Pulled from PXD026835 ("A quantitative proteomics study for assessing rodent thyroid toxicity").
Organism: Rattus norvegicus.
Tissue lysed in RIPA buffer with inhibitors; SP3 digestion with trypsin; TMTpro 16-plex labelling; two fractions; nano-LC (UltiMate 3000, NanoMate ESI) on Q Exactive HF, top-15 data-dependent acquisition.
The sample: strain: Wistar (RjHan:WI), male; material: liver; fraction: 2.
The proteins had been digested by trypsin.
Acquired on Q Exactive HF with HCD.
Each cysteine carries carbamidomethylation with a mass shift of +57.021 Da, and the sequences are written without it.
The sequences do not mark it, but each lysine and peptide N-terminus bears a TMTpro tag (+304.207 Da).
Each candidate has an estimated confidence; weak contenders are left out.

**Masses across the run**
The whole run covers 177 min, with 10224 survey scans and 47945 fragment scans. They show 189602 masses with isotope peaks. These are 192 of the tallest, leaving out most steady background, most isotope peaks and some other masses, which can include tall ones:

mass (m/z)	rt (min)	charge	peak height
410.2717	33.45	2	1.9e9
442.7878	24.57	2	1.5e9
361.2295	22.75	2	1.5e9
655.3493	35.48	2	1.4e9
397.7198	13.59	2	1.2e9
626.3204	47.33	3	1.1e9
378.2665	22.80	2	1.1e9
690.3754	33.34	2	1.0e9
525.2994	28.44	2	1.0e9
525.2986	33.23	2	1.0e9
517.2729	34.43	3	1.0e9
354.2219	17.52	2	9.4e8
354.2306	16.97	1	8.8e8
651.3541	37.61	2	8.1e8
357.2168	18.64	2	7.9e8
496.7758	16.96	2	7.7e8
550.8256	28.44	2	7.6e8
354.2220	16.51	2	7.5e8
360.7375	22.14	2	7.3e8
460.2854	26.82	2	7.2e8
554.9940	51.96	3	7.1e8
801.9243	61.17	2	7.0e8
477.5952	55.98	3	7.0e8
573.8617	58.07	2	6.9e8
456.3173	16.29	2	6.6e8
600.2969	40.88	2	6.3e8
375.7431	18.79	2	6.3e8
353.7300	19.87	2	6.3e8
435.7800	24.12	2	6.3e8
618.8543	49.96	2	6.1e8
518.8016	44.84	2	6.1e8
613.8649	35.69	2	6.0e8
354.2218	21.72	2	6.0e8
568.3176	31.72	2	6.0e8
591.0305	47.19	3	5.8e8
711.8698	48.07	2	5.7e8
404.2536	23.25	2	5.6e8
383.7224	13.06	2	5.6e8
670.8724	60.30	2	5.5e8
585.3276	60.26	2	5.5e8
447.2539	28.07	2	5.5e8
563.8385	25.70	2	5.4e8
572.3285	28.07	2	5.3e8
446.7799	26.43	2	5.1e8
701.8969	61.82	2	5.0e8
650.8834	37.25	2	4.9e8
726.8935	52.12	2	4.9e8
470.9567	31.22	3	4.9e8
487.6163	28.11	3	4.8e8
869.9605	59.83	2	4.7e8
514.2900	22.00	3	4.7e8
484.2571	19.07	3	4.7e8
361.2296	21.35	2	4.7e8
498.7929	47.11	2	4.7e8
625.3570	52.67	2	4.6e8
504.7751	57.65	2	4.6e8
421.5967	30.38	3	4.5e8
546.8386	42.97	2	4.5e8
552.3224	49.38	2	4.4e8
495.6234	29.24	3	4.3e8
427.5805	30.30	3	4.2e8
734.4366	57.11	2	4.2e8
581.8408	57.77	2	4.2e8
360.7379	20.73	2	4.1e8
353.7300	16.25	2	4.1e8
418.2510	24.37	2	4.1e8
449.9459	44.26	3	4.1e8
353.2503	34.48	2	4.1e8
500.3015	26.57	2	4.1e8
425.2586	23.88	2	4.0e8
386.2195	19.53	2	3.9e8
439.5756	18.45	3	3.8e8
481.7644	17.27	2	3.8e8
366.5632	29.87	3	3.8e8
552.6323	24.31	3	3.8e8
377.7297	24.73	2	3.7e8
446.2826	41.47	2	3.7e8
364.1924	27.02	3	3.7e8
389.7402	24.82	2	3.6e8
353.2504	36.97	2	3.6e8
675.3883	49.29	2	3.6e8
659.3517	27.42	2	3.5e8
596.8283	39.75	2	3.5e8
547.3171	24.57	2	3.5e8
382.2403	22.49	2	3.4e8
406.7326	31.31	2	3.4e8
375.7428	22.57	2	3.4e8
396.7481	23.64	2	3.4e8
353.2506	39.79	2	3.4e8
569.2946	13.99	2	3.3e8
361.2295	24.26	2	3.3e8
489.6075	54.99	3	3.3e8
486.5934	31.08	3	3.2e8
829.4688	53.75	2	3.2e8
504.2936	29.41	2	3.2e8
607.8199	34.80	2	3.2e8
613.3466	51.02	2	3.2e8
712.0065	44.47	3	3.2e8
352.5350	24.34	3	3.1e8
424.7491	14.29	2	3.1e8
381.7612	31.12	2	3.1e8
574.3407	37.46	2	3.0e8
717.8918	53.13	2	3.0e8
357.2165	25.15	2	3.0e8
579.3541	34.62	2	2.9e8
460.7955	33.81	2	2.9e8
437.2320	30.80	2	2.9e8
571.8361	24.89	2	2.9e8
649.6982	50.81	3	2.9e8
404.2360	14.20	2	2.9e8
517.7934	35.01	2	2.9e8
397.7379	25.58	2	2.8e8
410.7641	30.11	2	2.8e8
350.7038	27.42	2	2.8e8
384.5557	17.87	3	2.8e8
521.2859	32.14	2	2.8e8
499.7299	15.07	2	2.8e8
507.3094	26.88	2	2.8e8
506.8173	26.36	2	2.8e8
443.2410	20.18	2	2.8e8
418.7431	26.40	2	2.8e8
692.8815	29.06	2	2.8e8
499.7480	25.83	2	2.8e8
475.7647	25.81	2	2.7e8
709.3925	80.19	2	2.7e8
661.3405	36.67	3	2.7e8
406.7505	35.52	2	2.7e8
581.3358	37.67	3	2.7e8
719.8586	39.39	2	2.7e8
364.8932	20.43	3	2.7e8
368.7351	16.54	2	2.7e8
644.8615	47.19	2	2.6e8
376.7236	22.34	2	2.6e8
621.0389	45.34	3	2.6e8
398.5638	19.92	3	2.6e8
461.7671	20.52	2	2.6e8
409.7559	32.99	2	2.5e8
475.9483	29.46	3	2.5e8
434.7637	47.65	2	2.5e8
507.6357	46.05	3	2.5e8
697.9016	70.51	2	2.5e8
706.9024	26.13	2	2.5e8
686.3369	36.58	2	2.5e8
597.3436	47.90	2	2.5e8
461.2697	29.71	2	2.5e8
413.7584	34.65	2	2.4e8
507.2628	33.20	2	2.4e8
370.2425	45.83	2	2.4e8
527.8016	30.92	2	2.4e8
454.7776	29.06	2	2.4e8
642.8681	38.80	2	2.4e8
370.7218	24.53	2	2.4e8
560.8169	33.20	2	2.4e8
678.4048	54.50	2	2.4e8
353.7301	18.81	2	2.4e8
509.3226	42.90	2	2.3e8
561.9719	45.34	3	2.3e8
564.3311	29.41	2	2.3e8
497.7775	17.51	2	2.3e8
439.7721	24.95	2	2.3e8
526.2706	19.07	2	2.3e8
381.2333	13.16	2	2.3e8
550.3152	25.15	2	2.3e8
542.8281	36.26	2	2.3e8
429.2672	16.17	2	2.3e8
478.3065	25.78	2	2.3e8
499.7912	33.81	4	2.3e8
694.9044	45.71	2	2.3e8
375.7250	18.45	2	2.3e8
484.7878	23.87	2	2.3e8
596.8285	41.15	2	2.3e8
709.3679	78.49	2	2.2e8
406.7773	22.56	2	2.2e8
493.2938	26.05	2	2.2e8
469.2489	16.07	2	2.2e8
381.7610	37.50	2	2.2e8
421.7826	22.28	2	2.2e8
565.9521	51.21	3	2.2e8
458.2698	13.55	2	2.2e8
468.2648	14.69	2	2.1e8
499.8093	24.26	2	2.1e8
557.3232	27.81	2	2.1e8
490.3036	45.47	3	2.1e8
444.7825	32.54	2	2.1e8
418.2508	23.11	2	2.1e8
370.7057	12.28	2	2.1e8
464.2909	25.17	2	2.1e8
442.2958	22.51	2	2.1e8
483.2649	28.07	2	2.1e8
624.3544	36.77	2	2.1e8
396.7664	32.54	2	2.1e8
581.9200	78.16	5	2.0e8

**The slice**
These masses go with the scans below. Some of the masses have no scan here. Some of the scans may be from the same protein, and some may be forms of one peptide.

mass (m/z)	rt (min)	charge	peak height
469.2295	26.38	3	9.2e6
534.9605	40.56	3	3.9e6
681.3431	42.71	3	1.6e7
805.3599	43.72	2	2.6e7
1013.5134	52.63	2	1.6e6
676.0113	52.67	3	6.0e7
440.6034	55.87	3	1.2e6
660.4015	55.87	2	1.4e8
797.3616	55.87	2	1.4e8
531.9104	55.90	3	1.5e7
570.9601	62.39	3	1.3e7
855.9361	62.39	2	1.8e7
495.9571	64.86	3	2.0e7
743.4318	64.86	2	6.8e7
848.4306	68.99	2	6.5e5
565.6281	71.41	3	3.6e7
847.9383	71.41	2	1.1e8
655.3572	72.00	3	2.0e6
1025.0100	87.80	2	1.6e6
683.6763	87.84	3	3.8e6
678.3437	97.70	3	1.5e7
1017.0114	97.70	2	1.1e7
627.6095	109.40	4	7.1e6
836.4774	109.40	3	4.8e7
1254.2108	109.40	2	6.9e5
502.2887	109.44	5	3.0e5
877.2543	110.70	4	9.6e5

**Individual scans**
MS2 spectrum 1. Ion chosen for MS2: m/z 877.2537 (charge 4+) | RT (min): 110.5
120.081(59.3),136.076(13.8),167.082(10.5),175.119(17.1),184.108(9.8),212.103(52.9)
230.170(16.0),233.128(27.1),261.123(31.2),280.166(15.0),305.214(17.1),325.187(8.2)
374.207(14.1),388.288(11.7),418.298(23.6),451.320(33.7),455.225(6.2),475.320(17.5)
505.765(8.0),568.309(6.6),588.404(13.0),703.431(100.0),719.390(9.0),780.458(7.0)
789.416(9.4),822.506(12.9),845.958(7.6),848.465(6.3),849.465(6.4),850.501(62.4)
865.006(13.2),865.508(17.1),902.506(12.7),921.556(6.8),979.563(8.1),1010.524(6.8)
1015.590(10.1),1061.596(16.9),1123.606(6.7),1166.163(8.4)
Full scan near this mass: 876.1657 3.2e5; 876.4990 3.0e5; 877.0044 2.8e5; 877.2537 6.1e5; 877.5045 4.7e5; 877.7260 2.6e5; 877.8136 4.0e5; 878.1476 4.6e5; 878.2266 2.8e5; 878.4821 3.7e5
Best candidate: LGLDFPNLPYLIDGSHKITQSNAILR with an M+2 precursor (prob. 0.90)
Peak assignments:
120.081(59.3) <imm. F>,136.076(13.8) <imm. Y>,167.082(10.5) <n/a>,175.119(17.1) <y1>,184.108(9.8) <internal PN-CO>,212.103(52.9) <internal PN>
230.170(16.0) <n/a>,233.128(27.1) <internal PY-CO>,261.123(31.2) <internal PY>,280.166(15.0) <n/a>,305.214(17.1) <tag ion>,325.187(8.2) <internal PNL>
374.207(14.1) <internal LPY>,388.288(11.7) <n/a>,418.298(23.6) <b1>,451.320(33.7) <n/a>,455.225(6.2) <n/a>,475.320(17.5) <b2>
505.765(8.0) <n/a>,568.309(6.6) <n/a>,588.404(13.0) <b3>,703.431(100.0) <b4>,719.390(9.0) <n/a>,780.458(7.0) <n/a>
789.416(9.4) <n/a>,822.506(12.9) <a5>,845.958(7.6) <n/a>,848.465(6.3) <n/a>,849.465(6.4) <n/a>,850.501(62.4) <b5>
865.006(13.2) <y13++>,865.508(17.1) <y13++ 13C>,902.506(12.7) <y8>,921.556(6.8) <n/a>,979.563(8.1) <n/a>,1010.524(6.8) <n/a>
1015.590(10.1) <y9>,1061.596(16.9) <b7>,1123.606(6.7) <n/a>,1166.163(8.4) <n/a>

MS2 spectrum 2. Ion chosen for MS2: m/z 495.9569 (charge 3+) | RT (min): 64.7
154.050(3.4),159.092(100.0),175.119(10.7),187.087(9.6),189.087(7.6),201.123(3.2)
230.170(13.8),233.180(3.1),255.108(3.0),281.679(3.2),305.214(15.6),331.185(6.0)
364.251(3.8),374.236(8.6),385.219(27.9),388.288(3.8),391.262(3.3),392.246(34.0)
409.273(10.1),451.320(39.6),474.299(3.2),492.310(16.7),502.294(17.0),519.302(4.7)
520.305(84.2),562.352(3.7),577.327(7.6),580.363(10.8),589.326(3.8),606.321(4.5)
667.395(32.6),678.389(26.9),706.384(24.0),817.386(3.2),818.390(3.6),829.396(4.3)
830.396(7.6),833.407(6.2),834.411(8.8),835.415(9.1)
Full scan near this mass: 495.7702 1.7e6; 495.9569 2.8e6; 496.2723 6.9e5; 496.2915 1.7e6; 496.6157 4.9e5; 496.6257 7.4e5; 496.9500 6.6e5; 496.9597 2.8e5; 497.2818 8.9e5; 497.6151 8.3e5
Best candidate: SQWLSEK (prob. 0.99)
Peak assignments:
154.050(3.4) <n/a>,159.092(100.0) <imm. W>,175.119(10.7) <n/a>,187.087(9.6) <n/a>,189.087(7.6) <n/a>,201.123(3.2) <internal LS>
230.170(13.8) <n/a>,233.180(3.1) <n/a>,255.108(3.0) <n/a>,281.679(3.2) <y2-H2O++>,305.214(15.6) <tag ion>,331.185(6.0) <n/a>
364.251(3.8) <a1>,374.236(8.6) <n/a>,385.219(27.9) <n/a>,388.288(3.8) <n/a>,391.262(3.3) <n/a>,392.246(34.0) <b1>
409.273(10.1) <n/a>,451.320(39.6) <y1>,474.299(3.2) <n/a>,492.310(16.7) <a2>,502.294(17.0) <b2-H2O>,519.302(4.7) <n/a>
520.305(84.2) <b2>,562.352(3.7) <y2-H2O>,577.327(7.6) <n/a>,580.363(10.8) <y2>,589.326(3.8) <n/a>,606.321(4.5) <n/a>
667.395(32.6) <y3>,678.389(26.9) <a3>,706.384(24.0) <b3>,817.386(3.2) <n/a>,818.390(3.6) <n/a>,829.396(4.3) <n/a>
830.396(7.6) <n/a>,833.407(6.2) <n/a>,834.411(8.8) <n/a>,835.415(9.1) <n/a>

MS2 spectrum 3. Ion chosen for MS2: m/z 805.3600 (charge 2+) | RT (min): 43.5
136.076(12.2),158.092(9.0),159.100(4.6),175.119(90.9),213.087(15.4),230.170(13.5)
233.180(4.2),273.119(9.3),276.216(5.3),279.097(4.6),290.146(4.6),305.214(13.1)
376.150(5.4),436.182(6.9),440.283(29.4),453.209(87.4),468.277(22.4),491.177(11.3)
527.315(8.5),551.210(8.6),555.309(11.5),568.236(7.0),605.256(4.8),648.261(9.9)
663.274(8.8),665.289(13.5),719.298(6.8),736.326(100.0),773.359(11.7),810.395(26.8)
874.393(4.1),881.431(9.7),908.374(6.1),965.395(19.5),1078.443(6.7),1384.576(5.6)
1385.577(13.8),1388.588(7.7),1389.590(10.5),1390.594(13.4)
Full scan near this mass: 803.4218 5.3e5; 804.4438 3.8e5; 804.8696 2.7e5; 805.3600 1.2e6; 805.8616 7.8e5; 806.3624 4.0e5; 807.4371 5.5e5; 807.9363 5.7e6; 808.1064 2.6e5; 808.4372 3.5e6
Best candidate: YSM[+15.9949]GDAPDYDR (prob. 0.99)
Peak assignments:
136.076(12.2) <imm. Y>,158.092(9.0) <y1-NH3>,159.100(4.6) <n/a>,175.119(90.9) <y1>,213.087(15.4) <internal PD>,230.170(13.5) <n/a>
233.180(4.2) <n/a>,273.119(9.3) <y2-NH3>,276.216(5.3) <n/a>,279.097(4.6) <internal DY>,290.146(4.6) <y2>,305.214(13.1) <tag ion>
376.150(5.4) <internal PDY>,436.182(6.9) <y3-NH3>,440.283(29.4) <a1>,453.209(87.4) <y3>,468.277(22.4) <b1>,491.177(11.3) <internal PDYD>
527.315(8.5) <a2>,551.210(8.6) <y4-NH3>,555.309(11.5) <b2>,568.236(7.0) <y4>,605.256(4.8) <n/a>,648.261(9.9) <y5-NH3>
663.274(8.8) <n/a>,665.289(13.5) <y5>,719.298(6.8) <y6-NH3>,736.326(100.0) <y6>,773.359(11.7) <p-CH4SO++>,810.395(26.8) <b5-CH4SO>
874.393(4.1) <b5>,881.431(9.7) <b6-CH4SO>,908.374(6.1) <y8>,965.395(19.5) <n/a>,1078.443(6.7) <y10-CH4SO>,1384.576(5.6) <n/a>
1385.577(13.8) <n/a>,1388.588(7.7) <n/a>,1389.590(10.5) <n/a>,1390.594(13.4) <n/a>

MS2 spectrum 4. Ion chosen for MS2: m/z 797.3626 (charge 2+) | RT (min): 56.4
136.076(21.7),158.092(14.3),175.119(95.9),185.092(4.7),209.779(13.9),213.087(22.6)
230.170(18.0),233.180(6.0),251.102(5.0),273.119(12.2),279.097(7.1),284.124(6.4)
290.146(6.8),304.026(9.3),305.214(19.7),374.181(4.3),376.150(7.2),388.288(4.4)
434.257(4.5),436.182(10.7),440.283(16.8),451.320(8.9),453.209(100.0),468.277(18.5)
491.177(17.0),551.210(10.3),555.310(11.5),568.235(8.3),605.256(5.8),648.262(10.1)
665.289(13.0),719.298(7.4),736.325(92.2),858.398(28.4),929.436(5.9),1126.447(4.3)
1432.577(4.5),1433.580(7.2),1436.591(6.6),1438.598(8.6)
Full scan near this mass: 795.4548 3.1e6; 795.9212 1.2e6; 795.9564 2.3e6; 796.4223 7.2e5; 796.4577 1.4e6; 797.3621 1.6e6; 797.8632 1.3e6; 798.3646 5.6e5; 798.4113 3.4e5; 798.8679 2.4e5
Compared with scan 3, this peptide measures about 15.99 Da lighter. Recurring here: scan 3's b1, b2, y1, y2, y3, y4, y5 and y6. Moved by the same mass: that scan's b5 to 858.398.
Best candidate: YSMGDAPDYDR (prob. 0.98)
Peak assignments:
136.076(21.7) <imm. Y>,158.092(14.3) <y1-NH3>,175.119(95.9) <y1>,185.092(4.7) <internal PD-CO>,209.779(13.9) <n/a>,213.087(22.6) <internal PD>
230.170(18.0) <n/a>,233.180(6.0) <n/a>,251.102(5.0) <internal DY-CO>,273.119(12.2) <y2-NH3>,279.097(7.1) <internal DY>,284.124(6.4) <internal DAP>
290.146(6.8) <y2>,304.026(9.3) <n/a>,305.214(19.7) <tag ion>,374.181(4.3) <n/a>,376.150(7.2) <internal PDY>,388.288(4.4) <n/a>
434.257(4.5) <n/a>,436.182(10.7) <y3-NH3>,440.283(16.8) <a1>,451.320(8.9) <n/a>,453.209(100.0) <y3>,468.277(18.5) <b1>
491.177(17.0) <internal PDYD>,551.210(10.3) <y4-NH3>,555.310(11.5) <b2>,568.235(8.3) <y4>,605.256(5.8) <n/a>,648.262(10.1) <y5-NH3>
665.289(13.0) <y5>,719.298(7.4) <y6-NH3>,736.325(92.2) <y6>,858.398(28.4) <b5>,929.436(5.9) <b6>,1126.447(4.3) <y10>
1432.577(4.5) <n/a>,1433.580(7.2) <n/a>,1436.591(6.6) <n/a>,1438.598(8.6) <n/a>

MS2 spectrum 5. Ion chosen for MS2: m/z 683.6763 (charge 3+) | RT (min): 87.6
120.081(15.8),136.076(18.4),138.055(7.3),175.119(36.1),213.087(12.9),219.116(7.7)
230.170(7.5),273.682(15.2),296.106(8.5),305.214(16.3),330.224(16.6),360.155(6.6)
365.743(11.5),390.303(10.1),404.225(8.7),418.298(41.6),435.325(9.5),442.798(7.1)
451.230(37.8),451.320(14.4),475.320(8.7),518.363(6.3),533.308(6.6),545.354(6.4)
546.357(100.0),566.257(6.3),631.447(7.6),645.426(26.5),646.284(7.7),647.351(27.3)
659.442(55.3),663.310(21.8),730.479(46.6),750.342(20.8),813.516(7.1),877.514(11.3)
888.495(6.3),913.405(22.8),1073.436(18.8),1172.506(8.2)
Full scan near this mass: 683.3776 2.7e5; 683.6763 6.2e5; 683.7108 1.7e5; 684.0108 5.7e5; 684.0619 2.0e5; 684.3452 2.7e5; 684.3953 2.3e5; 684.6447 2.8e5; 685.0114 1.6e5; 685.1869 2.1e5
Best candidate: LQLAM[+15.9949]VCYSPDFER (prob. 0.99)
Peak assignments:
120.081(15.8) <imm. F>,136.076(18.4) <imm. Y>,138.055(7.3) <n/a>,175.119(36.1) <y1>,213.087(12.9) <internal PD>,219.116(7.7) <n/a>
230.170(7.5) <n/a>,273.682(15.2) <n/a>,296.106(8.5) <n/a>,305.214(16.3) <tag ion>,330.224(16.6) <n/a>,360.155(6.6) <internal PDF>
365.743(11.5) <n/a>,390.303(10.1) <a1>,404.225(8.7) <n/a>,418.298(41.6) <b1>,435.325(9.5) <n/a>,442.798(7.1) <n/a>
451.230(37.8) <y3>,451.320(14.4) <n/a>,475.320(8.7) <n/a>,518.363(6.3) <a2>,533.308(6.6) <n/a>,545.354(6.4) <n/a>
546.357(100.0) <b2>,566.257(6.3) <y4>,631.447(7.6) <a3>,645.426(26.5) <n/a>,646.284(7.7) <y5-NH3>,647.351(27.3) <n/a>
659.442(55.3) <b3>,663.310(21.8) <y5>,730.479(46.6) <b4>,750.342(20.8) <y6>,813.516(7.1) <b5-CH4SO>,877.514(11.3) <b5>
888.495(6.3) <n/a>,913.405(22.8) <y7>,1073.436(18.8) <y8>,1172.506(8.2) <y9>

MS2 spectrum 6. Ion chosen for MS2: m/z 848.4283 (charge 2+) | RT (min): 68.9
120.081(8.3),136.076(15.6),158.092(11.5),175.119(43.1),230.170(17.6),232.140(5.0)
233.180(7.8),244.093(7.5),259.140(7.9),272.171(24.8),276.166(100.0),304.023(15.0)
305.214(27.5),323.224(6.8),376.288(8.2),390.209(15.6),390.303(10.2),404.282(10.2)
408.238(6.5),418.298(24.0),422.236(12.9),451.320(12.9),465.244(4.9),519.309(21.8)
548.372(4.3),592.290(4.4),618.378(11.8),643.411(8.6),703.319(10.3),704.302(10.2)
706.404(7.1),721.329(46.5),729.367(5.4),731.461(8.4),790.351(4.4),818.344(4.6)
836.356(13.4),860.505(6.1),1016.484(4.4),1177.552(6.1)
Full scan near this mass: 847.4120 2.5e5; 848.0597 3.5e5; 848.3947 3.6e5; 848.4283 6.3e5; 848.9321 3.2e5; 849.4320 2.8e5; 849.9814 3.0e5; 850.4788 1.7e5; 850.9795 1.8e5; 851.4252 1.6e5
Best candidate: VDVLEN[+0.9840]QAMDTR (prob. 0.99)
Peak assignments:
120.081(8.3) <n/a>,136.076(15.6) <n/a>,158.092(11.5) <y1-NH3>,175.119(43.1) <y1>,230.170(17.6) <n/a>,232.140(5.0) <n/a>
233.180(7.8) <n/a>,244.093(7.5) <internal N[+0.9840]Q>,259.140(7.9) <y2-NH3>,272.171(24.8) <n/a>,276.166(100.0) <y2>,304.023(15.0) <n/a>
305.214(27.5) <tag ion>,323.224(6.8) <n/a>,376.288(8.2) <a1>,390.209(15.6) <n/a>,390.303(10.2) <n/a>,404.282(10.2) <b1>
408.238(6.5) <n/a>,418.298(24.0) <n/a>,422.236(12.9) <n/a>,451.320(12.9) <n/a>,465.244(4.9) <n/a>,519.309(21.8) <b2>
548.372(4.3) <n/a>,592.290(4.4) <n/a>,618.378(11.8) <b3>,643.411(8.6) <n/a>,703.319(10.3) <y6-H2O>,704.302(10.2) <y6-NH3>
706.404(7.1) <n/a>,721.329(46.5) <y6>,729.367(5.4) <n/a>,731.461(8.4) <b4>,790.351(4.4) <n/a>,818.344(4.6) <y7-H2O>
836.356(13.4) <y7>,860.505(6.1) <b5>,1016.484(4.4) <n/a>,1177.552(6.1) <y10>

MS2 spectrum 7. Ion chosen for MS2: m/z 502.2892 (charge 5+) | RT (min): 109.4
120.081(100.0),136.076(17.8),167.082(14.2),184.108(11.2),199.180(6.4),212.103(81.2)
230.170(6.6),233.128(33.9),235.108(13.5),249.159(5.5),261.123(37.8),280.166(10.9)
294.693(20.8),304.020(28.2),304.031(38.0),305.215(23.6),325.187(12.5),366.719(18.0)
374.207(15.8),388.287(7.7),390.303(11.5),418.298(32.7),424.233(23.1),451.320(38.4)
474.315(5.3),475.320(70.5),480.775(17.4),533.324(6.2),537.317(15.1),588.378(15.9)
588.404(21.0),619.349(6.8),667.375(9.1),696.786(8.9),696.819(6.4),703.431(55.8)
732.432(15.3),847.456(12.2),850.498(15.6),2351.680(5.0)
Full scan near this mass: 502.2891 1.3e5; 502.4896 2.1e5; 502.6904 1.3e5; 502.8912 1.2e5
Best candidate: LGLDFPNLPYLIDGSHK (prob. 0.99)
Peak assignments:
120.081(100.0) <imm. F>,136.076(17.8) <imm. Y>,167.082(14.2) <n/a>,184.108(11.2) <internal PN-CO>,199.180(6.4) <n/a>,212.103(81.2) <internal PN>
230.170(6.6) <n/a>,233.128(33.9) <internal PY-CO>,235.108(13.5) <n/a>,249.159(5.5) <n/a>,261.123(37.8) <internal PY>,280.166(10.9) <n/a>
294.693(20.8) <y2++>,304.020(28.2) <n/a>,304.031(38.0) <n/a>,305.215(23.6) <tag ion>,325.187(12.5) <internal PNL>,366.719(18.0) <y4++>
374.207(15.8) <internal LPY>,388.287(7.7) <n/a>,390.303(11.5) <a1>,418.298(32.7) <b1>,424.233(23.1) <y5++>,451.320(38.4) <y1>
474.315(5.3) <n/a>,475.320(70.5) <b2>,480.775(17.4) <y6++>,533.324(6.2) <n/a>,537.317(15.1) <y7++>,588.378(15.9) <y2>
588.404(21.0) <b3>,619.349(6.8) <n/a>,667.375(9.1) <y9++>,696.786(8.9) <n/a>,696.819(6.4) <n/a>,703.431(55.8) <b4>
732.432(15.3) <y4>,847.456(12.2) <y5>,850.498(15.6) <b5>,2351.680(5.0) <n/a>

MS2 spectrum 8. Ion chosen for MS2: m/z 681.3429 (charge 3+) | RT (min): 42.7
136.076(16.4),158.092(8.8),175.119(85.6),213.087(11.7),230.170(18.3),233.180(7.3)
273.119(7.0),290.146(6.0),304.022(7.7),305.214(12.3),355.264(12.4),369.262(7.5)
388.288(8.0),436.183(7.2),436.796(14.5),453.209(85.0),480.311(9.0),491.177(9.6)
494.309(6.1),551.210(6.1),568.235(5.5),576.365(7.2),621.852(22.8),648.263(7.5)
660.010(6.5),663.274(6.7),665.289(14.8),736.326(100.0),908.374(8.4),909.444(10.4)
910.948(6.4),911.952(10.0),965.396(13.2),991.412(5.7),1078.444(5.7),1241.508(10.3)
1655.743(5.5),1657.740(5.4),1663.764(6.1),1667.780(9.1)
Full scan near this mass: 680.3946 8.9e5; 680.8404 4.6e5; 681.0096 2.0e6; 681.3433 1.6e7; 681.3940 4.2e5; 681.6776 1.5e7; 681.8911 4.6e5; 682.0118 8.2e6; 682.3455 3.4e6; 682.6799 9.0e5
Relative to scan 3, the neutral mass is about 432.30 Da heavier. Recurring here: scan 3's y1, y2, y3, y4, y5, y6 and y8.
Best candidate: KYSM[+15.9949]GDAPDYDR (prob. 0.99)
Peak assignments:
136.076(16.4) <imm. Y>,158.092(8.8) <y1-NH3>,175.119(85.6) <y1>,213.087(11.7) <internal PD>,230.170(18.3) <n/a>,233.180(7.3) <n/a>
273.119(7.0) <y2-NH3>,290.146(6.0) <y2>,304.022(7.7) <n/a>,305.214(12.3) <tag ion>,355.264(12.4) <n/a>,369.262(7.5) <b1++>
388.288(8.0) <n/a>,436.183(7.2) <y3-NH3>,436.796(14.5) <n/a>,453.209(85.0) <y3>,480.311(9.0) <n/a>,491.177(9.6) <internal PDYD>
494.309(6.1) <b3++>,551.210(6.1) <y4-NH3>,568.235(5.5) <y4>,576.365(7.2) <n/a>,621.852(22.8) <n/a>,648.263(7.5) <y5-NH3>
660.010(6.5) <p-CH4SO+++>,663.274(6.7) <n/a>,665.289(14.8) <y5>,736.326(100.0) <y6>,908.374(8.4) <y8>,909.444(10.4) <n/a>
910.948(6.4) <n/a>,911.952(10.0) <n/a>,965.396(13.2) <n/a>,991.412(5.7) <y9-CH4SO>,1078.444(5.7) <y10-CH4SO>,1241.508(10.3) <y11-CH4SO>
1655.743(5.5) <n/a>,1657.740(5.4) <n/a>,1663.764(6.1) <n/a>,1667.780(9.1) <n/a>

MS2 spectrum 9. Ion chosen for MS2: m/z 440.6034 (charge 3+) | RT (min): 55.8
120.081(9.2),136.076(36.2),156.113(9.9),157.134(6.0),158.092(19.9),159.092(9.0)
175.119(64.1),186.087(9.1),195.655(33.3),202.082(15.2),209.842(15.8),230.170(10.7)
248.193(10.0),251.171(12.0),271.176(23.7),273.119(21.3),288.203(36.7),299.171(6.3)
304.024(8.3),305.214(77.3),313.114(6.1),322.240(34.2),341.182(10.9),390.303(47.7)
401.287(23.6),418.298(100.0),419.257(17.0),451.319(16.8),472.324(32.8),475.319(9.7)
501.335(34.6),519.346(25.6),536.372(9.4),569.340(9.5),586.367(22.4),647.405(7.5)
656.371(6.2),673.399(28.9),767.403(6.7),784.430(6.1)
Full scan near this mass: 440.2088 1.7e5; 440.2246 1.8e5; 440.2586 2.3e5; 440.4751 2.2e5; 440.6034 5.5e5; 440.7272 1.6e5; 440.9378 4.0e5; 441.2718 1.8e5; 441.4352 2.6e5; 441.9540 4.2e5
Best candidate: ITQSNAILR (prob. 0.99)
Peak assignments:
120.081(9.2) <n/a>,136.076(36.2) <n/a>,156.113(9.9) <n/a>,157.134(6.0) <n/a>,158.092(19.9) <y1-NH3>,159.092(9.0) <n/a>
175.119(64.1) <y1>,186.087(9.1) <internal NA>,195.655(33.3) <n/a>,202.082(15.2) <internal SN>,209.842(15.8) <n/a>,230.170(10.7) <n/a>
248.193(10.0) <n/a>,251.171(12.0) <n/a>,271.176(23.7) <y2-NH3>,273.119(21.3) <internal SNA>,288.203(36.7) <y2>,299.171(6.3) <internal NAI>
304.024(8.3) <n/a>,305.214(77.3) <tag ion>,313.114(6.1) <n/a>,322.240(34.2) <n/a>,341.182(10.9) <n/a>,390.303(47.7) <a1>
401.287(23.6) <y3>,418.298(100.0) <b1>,419.257(17.0) <n/a>,451.319(16.8) <n/a>,472.324(32.8) <y4>,475.319(9.7) <n/a>
501.335(34.6) <b2-H2O>,519.346(25.6) <b2>,536.372(9.4) <n/a>,569.340(9.5) <y5-NH3>,586.367(22.4) <y5>,647.405(7.5) <b3>
656.371(6.2) <y6-NH3>,673.399(28.9) <y6>,767.403(6.7) <n/a>,784.430(6.1) <y7-NH3>

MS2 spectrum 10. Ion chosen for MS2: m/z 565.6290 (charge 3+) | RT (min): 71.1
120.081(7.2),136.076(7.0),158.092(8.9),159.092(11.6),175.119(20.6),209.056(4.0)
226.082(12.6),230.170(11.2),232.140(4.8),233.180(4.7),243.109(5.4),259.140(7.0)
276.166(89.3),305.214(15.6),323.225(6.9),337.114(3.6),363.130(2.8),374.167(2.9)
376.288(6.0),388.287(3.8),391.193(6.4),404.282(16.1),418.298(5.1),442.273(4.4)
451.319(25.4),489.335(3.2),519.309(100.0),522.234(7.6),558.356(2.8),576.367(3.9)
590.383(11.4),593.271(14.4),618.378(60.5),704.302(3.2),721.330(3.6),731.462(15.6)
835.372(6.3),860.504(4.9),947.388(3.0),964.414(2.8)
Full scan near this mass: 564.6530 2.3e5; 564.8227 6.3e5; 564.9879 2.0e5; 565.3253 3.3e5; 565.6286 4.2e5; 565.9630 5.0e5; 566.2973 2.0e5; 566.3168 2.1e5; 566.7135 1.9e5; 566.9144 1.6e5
Against scan 6, the neutral mass is about 0.98 Da lighter. Shared peaks include that scan's b1, b2, b3, b4, b5, y1, y2 and y6. Shifted by that mass: that scan's y7 to 835.372.
Best candidate: VDVLENQAMDTR (prob. 0.99)
Peak assignments:
120.081(7.2) <n/a>,136.076(7.0) <n/a>,158.092(8.9) <y1-NH3>,159.092(11.6) <n/a>,175.119(20.6) <y1>,209.056(4.0) <n/a>
226.082(12.6) <n/a>,230.170(11.2) <n/a>,232.140(4.8) <n/a>,233.180(4.7) <n/a>,243.109(5.4) <internal NQ>,259.140(7.0) <y2-NH3>
276.166(89.3) <y2>,305.214(15.6) <tag ion>,323.225(6.9) <n/a>,337.114(3.6) <n/a>,363.130(2.8) <n/a>,374.167(2.9) <y3-NH3>
376.288(6.0) <a1>,388.287(3.8) <n/a>,391.193(6.4) <y3>,404.282(16.1) <b1>,418.298(5.1) <n/a>,442.273(4.4) <n/a>
451.319(25.4) <n/a>,489.335(3.2) <n/a>,519.309(100.0) <b2>,522.234(7.6) <y4>,558.356(2.8) <n/a>,576.367(3.9) <n/a>
590.383(11.4) <a3>,593.271(14.4) <y5>,618.378(60.5) <b3>,704.302(3.2) <y6-NH3>,721.330(3.6) <y6>,731.462(15.6) <b4>
835.372(6.3) <y7>,860.504(4.9) <b5>,947.388(3.0) <y8-NH3>,964.414(2.8) <y8>

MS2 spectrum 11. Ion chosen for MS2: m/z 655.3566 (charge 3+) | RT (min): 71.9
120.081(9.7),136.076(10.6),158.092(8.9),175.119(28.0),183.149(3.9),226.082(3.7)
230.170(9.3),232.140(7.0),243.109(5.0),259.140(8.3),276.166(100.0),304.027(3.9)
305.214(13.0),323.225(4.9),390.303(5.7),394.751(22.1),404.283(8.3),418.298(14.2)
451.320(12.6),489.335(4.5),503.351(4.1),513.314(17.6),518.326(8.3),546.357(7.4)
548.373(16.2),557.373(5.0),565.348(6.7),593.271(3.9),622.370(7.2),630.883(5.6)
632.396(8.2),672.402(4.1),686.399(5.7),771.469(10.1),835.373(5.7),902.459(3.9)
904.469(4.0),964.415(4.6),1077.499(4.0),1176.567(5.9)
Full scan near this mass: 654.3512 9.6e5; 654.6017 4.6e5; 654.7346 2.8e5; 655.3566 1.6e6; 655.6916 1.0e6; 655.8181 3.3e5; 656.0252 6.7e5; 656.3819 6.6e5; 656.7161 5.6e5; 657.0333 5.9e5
Against scan 10, the neutral mass is about 269.18 Da heavier. The peaks in common include scan 10's y1, y2, y5, y7 and y8.
Best candidate: IRVDVLENQAMDTR (prob. 0.99)
Peak assignments:
120.081(9.7) <n/a>,136.076(10.6) <n/a>,158.092(8.9) <y1-NH3>,175.119(28.0) <y1>,183.149(3.9) <n/a>,226.082(3.7) <n/a>
230.170(9.3) <n/a>,232.140(7.0) <n/a>,243.109(5.0) <internal NQ>,259.140(8.3) <y2-NH3>,276.166(100.0) <y2>,304.027(3.9) <n/a>
305.214(13.0) <tag ion>,323.225(4.9) <n/a>,390.303(5.7) <a1>,394.751(22.1) <b4++>,404.283(8.3) <n/a>,418.298(14.2) <b1>
451.320(12.6) <n/a>,489.335(4.5) <n/a>,503.351(4.1) <n/a>,513.314(17.6) <n/a>,518.326(8.3) <n/a>,546.357(7.4) <n/a>
548.373(16.2) <n/a>,557.373(5.0) <b2-NH3>,565.348(6.7) <b7++>,593.271(3.9) <y5>,622.370(7.2) <b8++>,630.883(5.6) <n/a>
632.396(8.2) <n/a>,672.402(4.1) <n/a>,686.399(5.7) <b9++>,771.469(10.1) <b4-NH3>,835.373(5.7) <y7>,902.459(3.9) <n/a>
904.469(4.0) <n/a>,964.415(4.6) <y8>,1077.499(4.0) <y9>,1176.567(5.9) <y10>

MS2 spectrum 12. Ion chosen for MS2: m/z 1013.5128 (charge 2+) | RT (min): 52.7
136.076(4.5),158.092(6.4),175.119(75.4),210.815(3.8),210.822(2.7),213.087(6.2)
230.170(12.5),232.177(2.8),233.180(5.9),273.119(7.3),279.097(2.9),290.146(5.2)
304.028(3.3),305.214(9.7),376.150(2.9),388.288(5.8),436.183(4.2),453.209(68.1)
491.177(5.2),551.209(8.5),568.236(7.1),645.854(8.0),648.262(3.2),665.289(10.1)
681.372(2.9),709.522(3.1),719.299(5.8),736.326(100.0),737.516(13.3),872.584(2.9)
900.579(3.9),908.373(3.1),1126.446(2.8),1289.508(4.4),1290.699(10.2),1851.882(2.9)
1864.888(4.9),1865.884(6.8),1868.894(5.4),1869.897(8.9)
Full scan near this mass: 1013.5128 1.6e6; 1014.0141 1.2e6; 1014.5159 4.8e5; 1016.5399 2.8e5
Relative to scan 8, this peptide measures about 16.00 Da lighter. The peaks in common include scan 8's y1, y2, y3, y4, y5, y6 and y8.
Best candidate: KYSMGDAPDYDR (prob. 0.99)
Peak assignments:
136.076(4.5) <imm. Y>,158.092(6.4) <y1-NH3>,175.119(75.4) <y1>,210.815(3.8) <n/a>,210.822(2.7) <n/a>,213.087(6.2) <internal PD>
230.170(12.5) <n/a>,232.177(2.8) <n/a>,233.180(5.9) <n/a>,273.119(7.3) <y2-NH3>,279.097(2.9) <internal DY>,290.146(5.2) <y2>
304.028(3.3) <n/a>,305.214(9.7) <tag ion>,376.150(2.9) <internal PDY>,388.288(5.8) <n/a>,436.183(4.2) <y3-NH3>,453.209(68.1) <y3>
491.177(5.2) <internal PDYD>,551.209(8.5) <y4-NH3>,568.236(7.1) <y4>,645.854(8.0) <b6++>,648.262(3.2) <y5-NH3>,665.289(10.1) <y5>
681.372(2.9) <b7++>,709.522(3.1) <a1>,719.299(5.8) <y6-NH3>,736.326(100.0) <y6>,737.516(13.3) <b1>,872.584(2.9) <a2>
900.579(3.9) <b2>,908.373(3.1) <y8>,1126.446(2.8) <y10>,1289.508(4.4) <y11>,1290.699(10.2) <b6>,1851.882(2.9) <n/a>
1864.888(4.9) <n/a>,1865.884(6.8) <n/a>,1868.894(5.4) <n/a>,1869.897(8.9) <n/a>

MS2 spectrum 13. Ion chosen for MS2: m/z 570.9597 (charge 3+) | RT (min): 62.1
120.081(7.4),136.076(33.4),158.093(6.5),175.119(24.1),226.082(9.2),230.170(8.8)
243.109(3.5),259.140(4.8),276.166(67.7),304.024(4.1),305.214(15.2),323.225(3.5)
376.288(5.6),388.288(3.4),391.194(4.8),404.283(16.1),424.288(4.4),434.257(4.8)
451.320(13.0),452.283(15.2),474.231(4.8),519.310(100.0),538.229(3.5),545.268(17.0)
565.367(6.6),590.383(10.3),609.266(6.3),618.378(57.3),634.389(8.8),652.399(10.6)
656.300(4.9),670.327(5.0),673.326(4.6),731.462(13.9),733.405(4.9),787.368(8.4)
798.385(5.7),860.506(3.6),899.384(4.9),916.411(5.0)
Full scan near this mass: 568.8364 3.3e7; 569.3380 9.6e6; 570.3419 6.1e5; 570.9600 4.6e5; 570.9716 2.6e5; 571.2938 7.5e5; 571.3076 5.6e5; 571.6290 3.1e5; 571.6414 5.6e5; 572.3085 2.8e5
Against scan 10, the neutral mass is about 15.99 Da heavier. Shared peaks include scan 10's b1, b2, b3, b4, b5, y1, y2 and y3. Moved by the same mass: scan 10's y4 to 538.229, y5 to 609.266.
Best candidate: VDVLENQAM[+15.9949]DTR (prob. 0.99)
Peak assignments:
120.081(7.4) <n/a>,136.076(33.4) <n/a>,158.093(6.5) <y1-NH3>,175.119(24.1) <y1>,226.082(9.2) <n/a>,230.170(8.8) <n/a>
243.109(3.5) <internal NQ>,259.140(4.8) <y2-NH3>,276.166(67.7) <y2>,304.024(4.1) <n/a>,305.214(15.2) <tag ion>,323.225(3.5) <n/a>
376.288(5.6) <a1>,388.288(3.4) <n/a>,391.194(4.8) <y3>,404.283(16.1) <b1>,424.288(4.4) <n/a>,434.257(4.8) <n/a>
451.320(13.0) <n/a>,452.283(15.2) <n/a>,474.231(4.8) <y4-CH4SO>,519.310(100.0) <b2>,538.229(3.5) <y4>,545.268(17.0) <y5-CH4SO>
565.367(6.6) <n/a>,590.383(10.3) <a3>,609.266(6.3) <y5>,618.378(57.3) <b3>,634.389(8.8) <n/a>,652.399(10.6) <n/a>
656.300(4.9) <n/a>,670.327(5.0) <n/a>,673.326(4.6) <y6-CH4SO>,731.462(13.9) <b4>,733.405(4.9) <n/a>,787.368(8.4) <y7-CH4SO>
798.385(5.7) <n/a>,860.506(3.6) <b5>,899.384(4.9) <n/a>,916.411(5.0) <y8-CH4SO>

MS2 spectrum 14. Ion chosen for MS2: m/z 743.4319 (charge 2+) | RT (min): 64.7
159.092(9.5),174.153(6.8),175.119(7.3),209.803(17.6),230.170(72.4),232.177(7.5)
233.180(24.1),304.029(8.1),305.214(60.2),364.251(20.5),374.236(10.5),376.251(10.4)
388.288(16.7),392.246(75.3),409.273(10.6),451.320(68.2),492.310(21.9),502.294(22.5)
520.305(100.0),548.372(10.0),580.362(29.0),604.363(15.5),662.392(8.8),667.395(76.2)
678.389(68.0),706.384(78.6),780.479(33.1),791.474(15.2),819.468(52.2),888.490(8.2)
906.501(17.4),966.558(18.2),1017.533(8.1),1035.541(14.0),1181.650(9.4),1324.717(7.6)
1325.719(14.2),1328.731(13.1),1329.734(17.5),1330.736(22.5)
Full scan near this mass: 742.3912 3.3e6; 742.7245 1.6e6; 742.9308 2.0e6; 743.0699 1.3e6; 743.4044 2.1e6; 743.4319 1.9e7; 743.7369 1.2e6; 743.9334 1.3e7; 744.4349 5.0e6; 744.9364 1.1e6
The same neutral mass as scan 2, in a different charge state and at about the same time. The peaks in common include that scan's b1, b2, b3, y1, y2 and y3.
Best candidate: SQWLSEK (prob. 0.99)
Peak assignments:
159.092(9.5) <imm. W>,174.153(6.8) <n/a>,175.119(7.3) <n/a>,209.803(17.6) <n/a>,230.170(72.4) <n/a>,232.177(7.5) <n/a>
233.180(24.1) <n/a>,304.029(8.1) <n/a>,305.214(60.2) <tag ion>,364.251(20.5) <a1>,374.236(10.5) <n/a>,376.251(10.4) <n/a>
388.288(16.7) <n/a>,392.246(75.3) <b1>,409.273(10.6) <n/a>,451.320(68.2) <y1>,492.310(21.9) <a2>,502.294(22.5) <b2-H2O>
520.305(100.0) <b2>,548.372(10.0) <n/a>,580.362(29.0) <y2>,604.363(15.5) <n/a>,662.392(8.8) <n/a>,667.395(76.2) <y3>
678.389(68.0) <a3>,706.384(78.6) <b3>,780.479(33.1) <y4>,791.474(15.2) <a4>,819.468(52.2) <b4>,888.490(8.2) <b5-H2O>
906.501(17.4) <b5>,966.558(18.2) <y5>,1017.533(8.1) <b6-H2O>,1035.541(14.0) <b6>,1181.650(9.4) <n/a>,1324.717(7.6) <n/a>
1325.719(14.2) <n/a>,1328.731(13.1) <n/a>,1329.734(17.5) <n/a>,1330.736(22.5) <n/a>

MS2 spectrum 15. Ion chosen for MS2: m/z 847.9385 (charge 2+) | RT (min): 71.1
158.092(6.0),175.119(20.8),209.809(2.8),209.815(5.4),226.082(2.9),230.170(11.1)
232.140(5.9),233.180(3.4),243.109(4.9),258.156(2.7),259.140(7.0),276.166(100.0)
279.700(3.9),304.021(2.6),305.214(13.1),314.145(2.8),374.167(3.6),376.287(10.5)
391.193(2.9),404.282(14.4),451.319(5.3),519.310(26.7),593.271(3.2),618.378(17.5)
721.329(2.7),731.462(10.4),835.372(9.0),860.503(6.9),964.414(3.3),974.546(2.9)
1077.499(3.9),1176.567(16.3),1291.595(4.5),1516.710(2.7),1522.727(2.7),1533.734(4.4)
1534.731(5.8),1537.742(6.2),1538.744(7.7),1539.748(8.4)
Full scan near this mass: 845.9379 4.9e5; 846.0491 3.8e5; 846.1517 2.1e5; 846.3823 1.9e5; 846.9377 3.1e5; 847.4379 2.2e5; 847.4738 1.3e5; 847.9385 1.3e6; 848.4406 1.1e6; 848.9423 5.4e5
The same neutral mass as scan 10, at another charge and at about the same time. Shared peaks include scan 10's b5, y1, y2, y3, y5, y6, y7 and y8.
Best candidate: VDVLENQAMDTR (prob. 0.99)
Peak assignments:
158.092(6.0) <y1-NH3>,175.119(20.8) <y1>,209.809(2.8) <n/a>,209.815(5.4) <n/a>,226.082(2.9) <n/a>,230.170(11.1) <n/a>
232.140(5.9) <n/a>,233.180(3.4) <n/a>,243.109(4.9) <internal NQ>,258.156(2.7) <y2-H2O>,259.140(7.0) <y2-NH3>,276.166(100.0) <y2>
279.700(3.9) <n/a>,304.021(2.6) <n/a>,305.214(13.1) <tag ion>,314.145(2.8) <internal NQA>,374.167(3.6) <y3-NH3>,376.287(10.5) <a1>
391.193(2.9) <y3>,404.282(14.4) <b1>,451.319(5.3) <n/a>,519.310(26.7) <b2>,593.271(3.2) <y5>,618.378(17.5) <b3>
721.329(2.7) <y6>,731.462(10.4) <b4>,835.372(9.0) <y7>,860.503(6.9) <b5>,964.414(3.3) <y8>,974.546(2.9) <b6>
1077.499(3.9) <y9>,1176.567(16.3) <y10>,1291.595(4.5) <y11>,1516.710(2.7) <n/a>,1522.727(2.7) <n/a>,1533.734(4.4) <n/a>
1534.731(5.8) <n/a>,1537.742(6.2) <n/a>,1538.744(7.7) <n/a>,1539.748(8.4) <n/a>

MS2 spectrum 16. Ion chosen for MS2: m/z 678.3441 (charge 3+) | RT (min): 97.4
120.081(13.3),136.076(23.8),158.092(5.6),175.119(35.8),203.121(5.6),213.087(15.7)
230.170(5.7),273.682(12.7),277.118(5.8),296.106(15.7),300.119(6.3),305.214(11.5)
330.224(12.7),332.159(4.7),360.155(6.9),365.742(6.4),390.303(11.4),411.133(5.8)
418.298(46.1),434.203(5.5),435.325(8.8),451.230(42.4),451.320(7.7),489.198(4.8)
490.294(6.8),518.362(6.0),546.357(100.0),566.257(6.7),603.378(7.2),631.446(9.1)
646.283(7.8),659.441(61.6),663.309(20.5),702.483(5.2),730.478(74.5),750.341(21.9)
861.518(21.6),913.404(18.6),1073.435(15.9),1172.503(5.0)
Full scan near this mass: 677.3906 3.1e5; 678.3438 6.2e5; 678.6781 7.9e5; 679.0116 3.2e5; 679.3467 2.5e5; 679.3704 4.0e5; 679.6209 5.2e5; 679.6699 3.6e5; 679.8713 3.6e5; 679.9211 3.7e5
Relative to scan 5, this peptide measures about 16.00 Da lighter. Recurring here: scan 5's y1, y3, y4, y5, y6, y7, y8 and y9. Shifted by that mass: scan 5's b5 to 861.518.
Best candidate: LQLAMVCYSPDFER (prob. 0.99)
Peak assignments:
120.081(13.3) <imm. F>,136.076(23.8) <imm. Y>,158.092(5.6) <y1-NH3>,175.119(35.8) <y1>,203.121(5.6) <n/a>,213.087(15.7) <internal PD>
230.170(5.7) <n/a>,273.682(12.7) <n/a>,277.118(5.8) <internal FE>,296.106(15.7) <n/a>,300.119(6.3) <internal SPD>,305.214(11.5) <tag ion>
330.224(12.7) <n/a>,332.159(4.7) <y5++>,360.155(6.9) <internal PDF>,365.742(6.4) <n/a>,390.303(11.4) <a1>,411.133(5.8) <internal CYS>
418.298(46.1) <b1>,434.203(5.5) <y3-NH3>,435.325(8.8) <n/a>,451.230(42.4) <y3>,451.320(7.7) <n/a>,489.198(4.8) <internal PDFE>
490.294(6.8) <n/a>,518.362(6.0) <a2>,546.357(100.0) <b2>,566.257(6.7) <y4>,603.378(7.2) <n/a>,631.446(9.1) <a3>
646.283(7.8) <y5-NH3>,659.441(61.6) <b3>,663.309(20.5) <y5>,702.483(5.2) <a4>,730.478(74.5) <b4>,750.341(21.9) <y6>
861.518(21.6) <b5>,913.404(18.6) <y7>,1073.435(15.9) <y8>,1172.503(5.0) <y9>

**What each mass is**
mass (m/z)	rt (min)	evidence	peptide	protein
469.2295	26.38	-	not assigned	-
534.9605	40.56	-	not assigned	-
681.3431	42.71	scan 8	KYSM[+15.9949]GDAPDYDR	Gstm2
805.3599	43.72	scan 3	YSM[+15.9949]GDAPDYDR	Gstm2
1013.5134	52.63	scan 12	KYSMGDAPDYDR	Gstm2
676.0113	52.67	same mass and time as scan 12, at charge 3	KYSMGDAPDYDR	Gstm2
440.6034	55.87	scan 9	ITQSNAILR	Gstm2 (or a close relative)
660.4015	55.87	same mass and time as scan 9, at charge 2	ITQSNAILR	Gstm2 (or a close relative)
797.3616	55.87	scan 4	YSMGDAPDYDR	Gstm2
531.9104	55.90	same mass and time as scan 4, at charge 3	YSMGDAPDYDR	Gstm2
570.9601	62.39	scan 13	VDVLENQAM[+15.9949]DTR	Gstm2
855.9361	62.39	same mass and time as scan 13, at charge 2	VDVLENQAM[+15.9949]DTR	Gstm2
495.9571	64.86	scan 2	SQWLSEK	Gstm2 (or a close relative)
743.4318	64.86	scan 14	SQWLSEK	Gstm2 (or a close relative)
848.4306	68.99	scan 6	VDVLEN[+0.9840]QAMDTR	Gstm2
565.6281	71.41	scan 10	VDVLENQAMDTR	Gstm2
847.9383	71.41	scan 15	VDVLENQAMDTR	Gstm2
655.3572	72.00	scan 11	IRVDVLENQAMDTR	Gstm2
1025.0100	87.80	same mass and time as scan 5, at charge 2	LQLAM[+15.9949]VCYSPDFER	Gstm2
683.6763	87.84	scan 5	LQLAM[+15.9949]VCYSPDFER	Gstm2
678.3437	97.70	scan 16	LQLAMVCYSPDFER	Gstm2
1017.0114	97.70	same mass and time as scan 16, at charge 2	LQLAMVCYSPDFER	Gstm2
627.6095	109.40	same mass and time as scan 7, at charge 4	LGLDFPNLPYLIDGSHK	Gstm2 (or a close relative)
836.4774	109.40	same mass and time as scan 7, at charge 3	LGLDFPNLPYLIDGSHK	Gstm2 (or a close relative)
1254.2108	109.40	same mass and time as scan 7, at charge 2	LGLDFPNLPYLIDGSHK	Gstm2 (or a close relative)
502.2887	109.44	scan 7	LGLDFPNLPYLIDGSHK	Gstm2 (or a close relative)
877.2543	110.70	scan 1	LGLDFPNLPYLIDGSHKITQSNAILR with an M+2 precursor	Gstm2 (or a close relative)

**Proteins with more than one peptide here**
- Scans 1, 2, 3, 4, 5, 6, 7, 8, 9, 10, 11, 12, 13, 14, 15 and 16: 9 peptides of Glutathione S-transferase Mu 2 (Gstm2, P08010). These scans cover residues 32-50, 53-78 and 95-122 of its 218 residues. 4 of the peptides could also come from a close relative.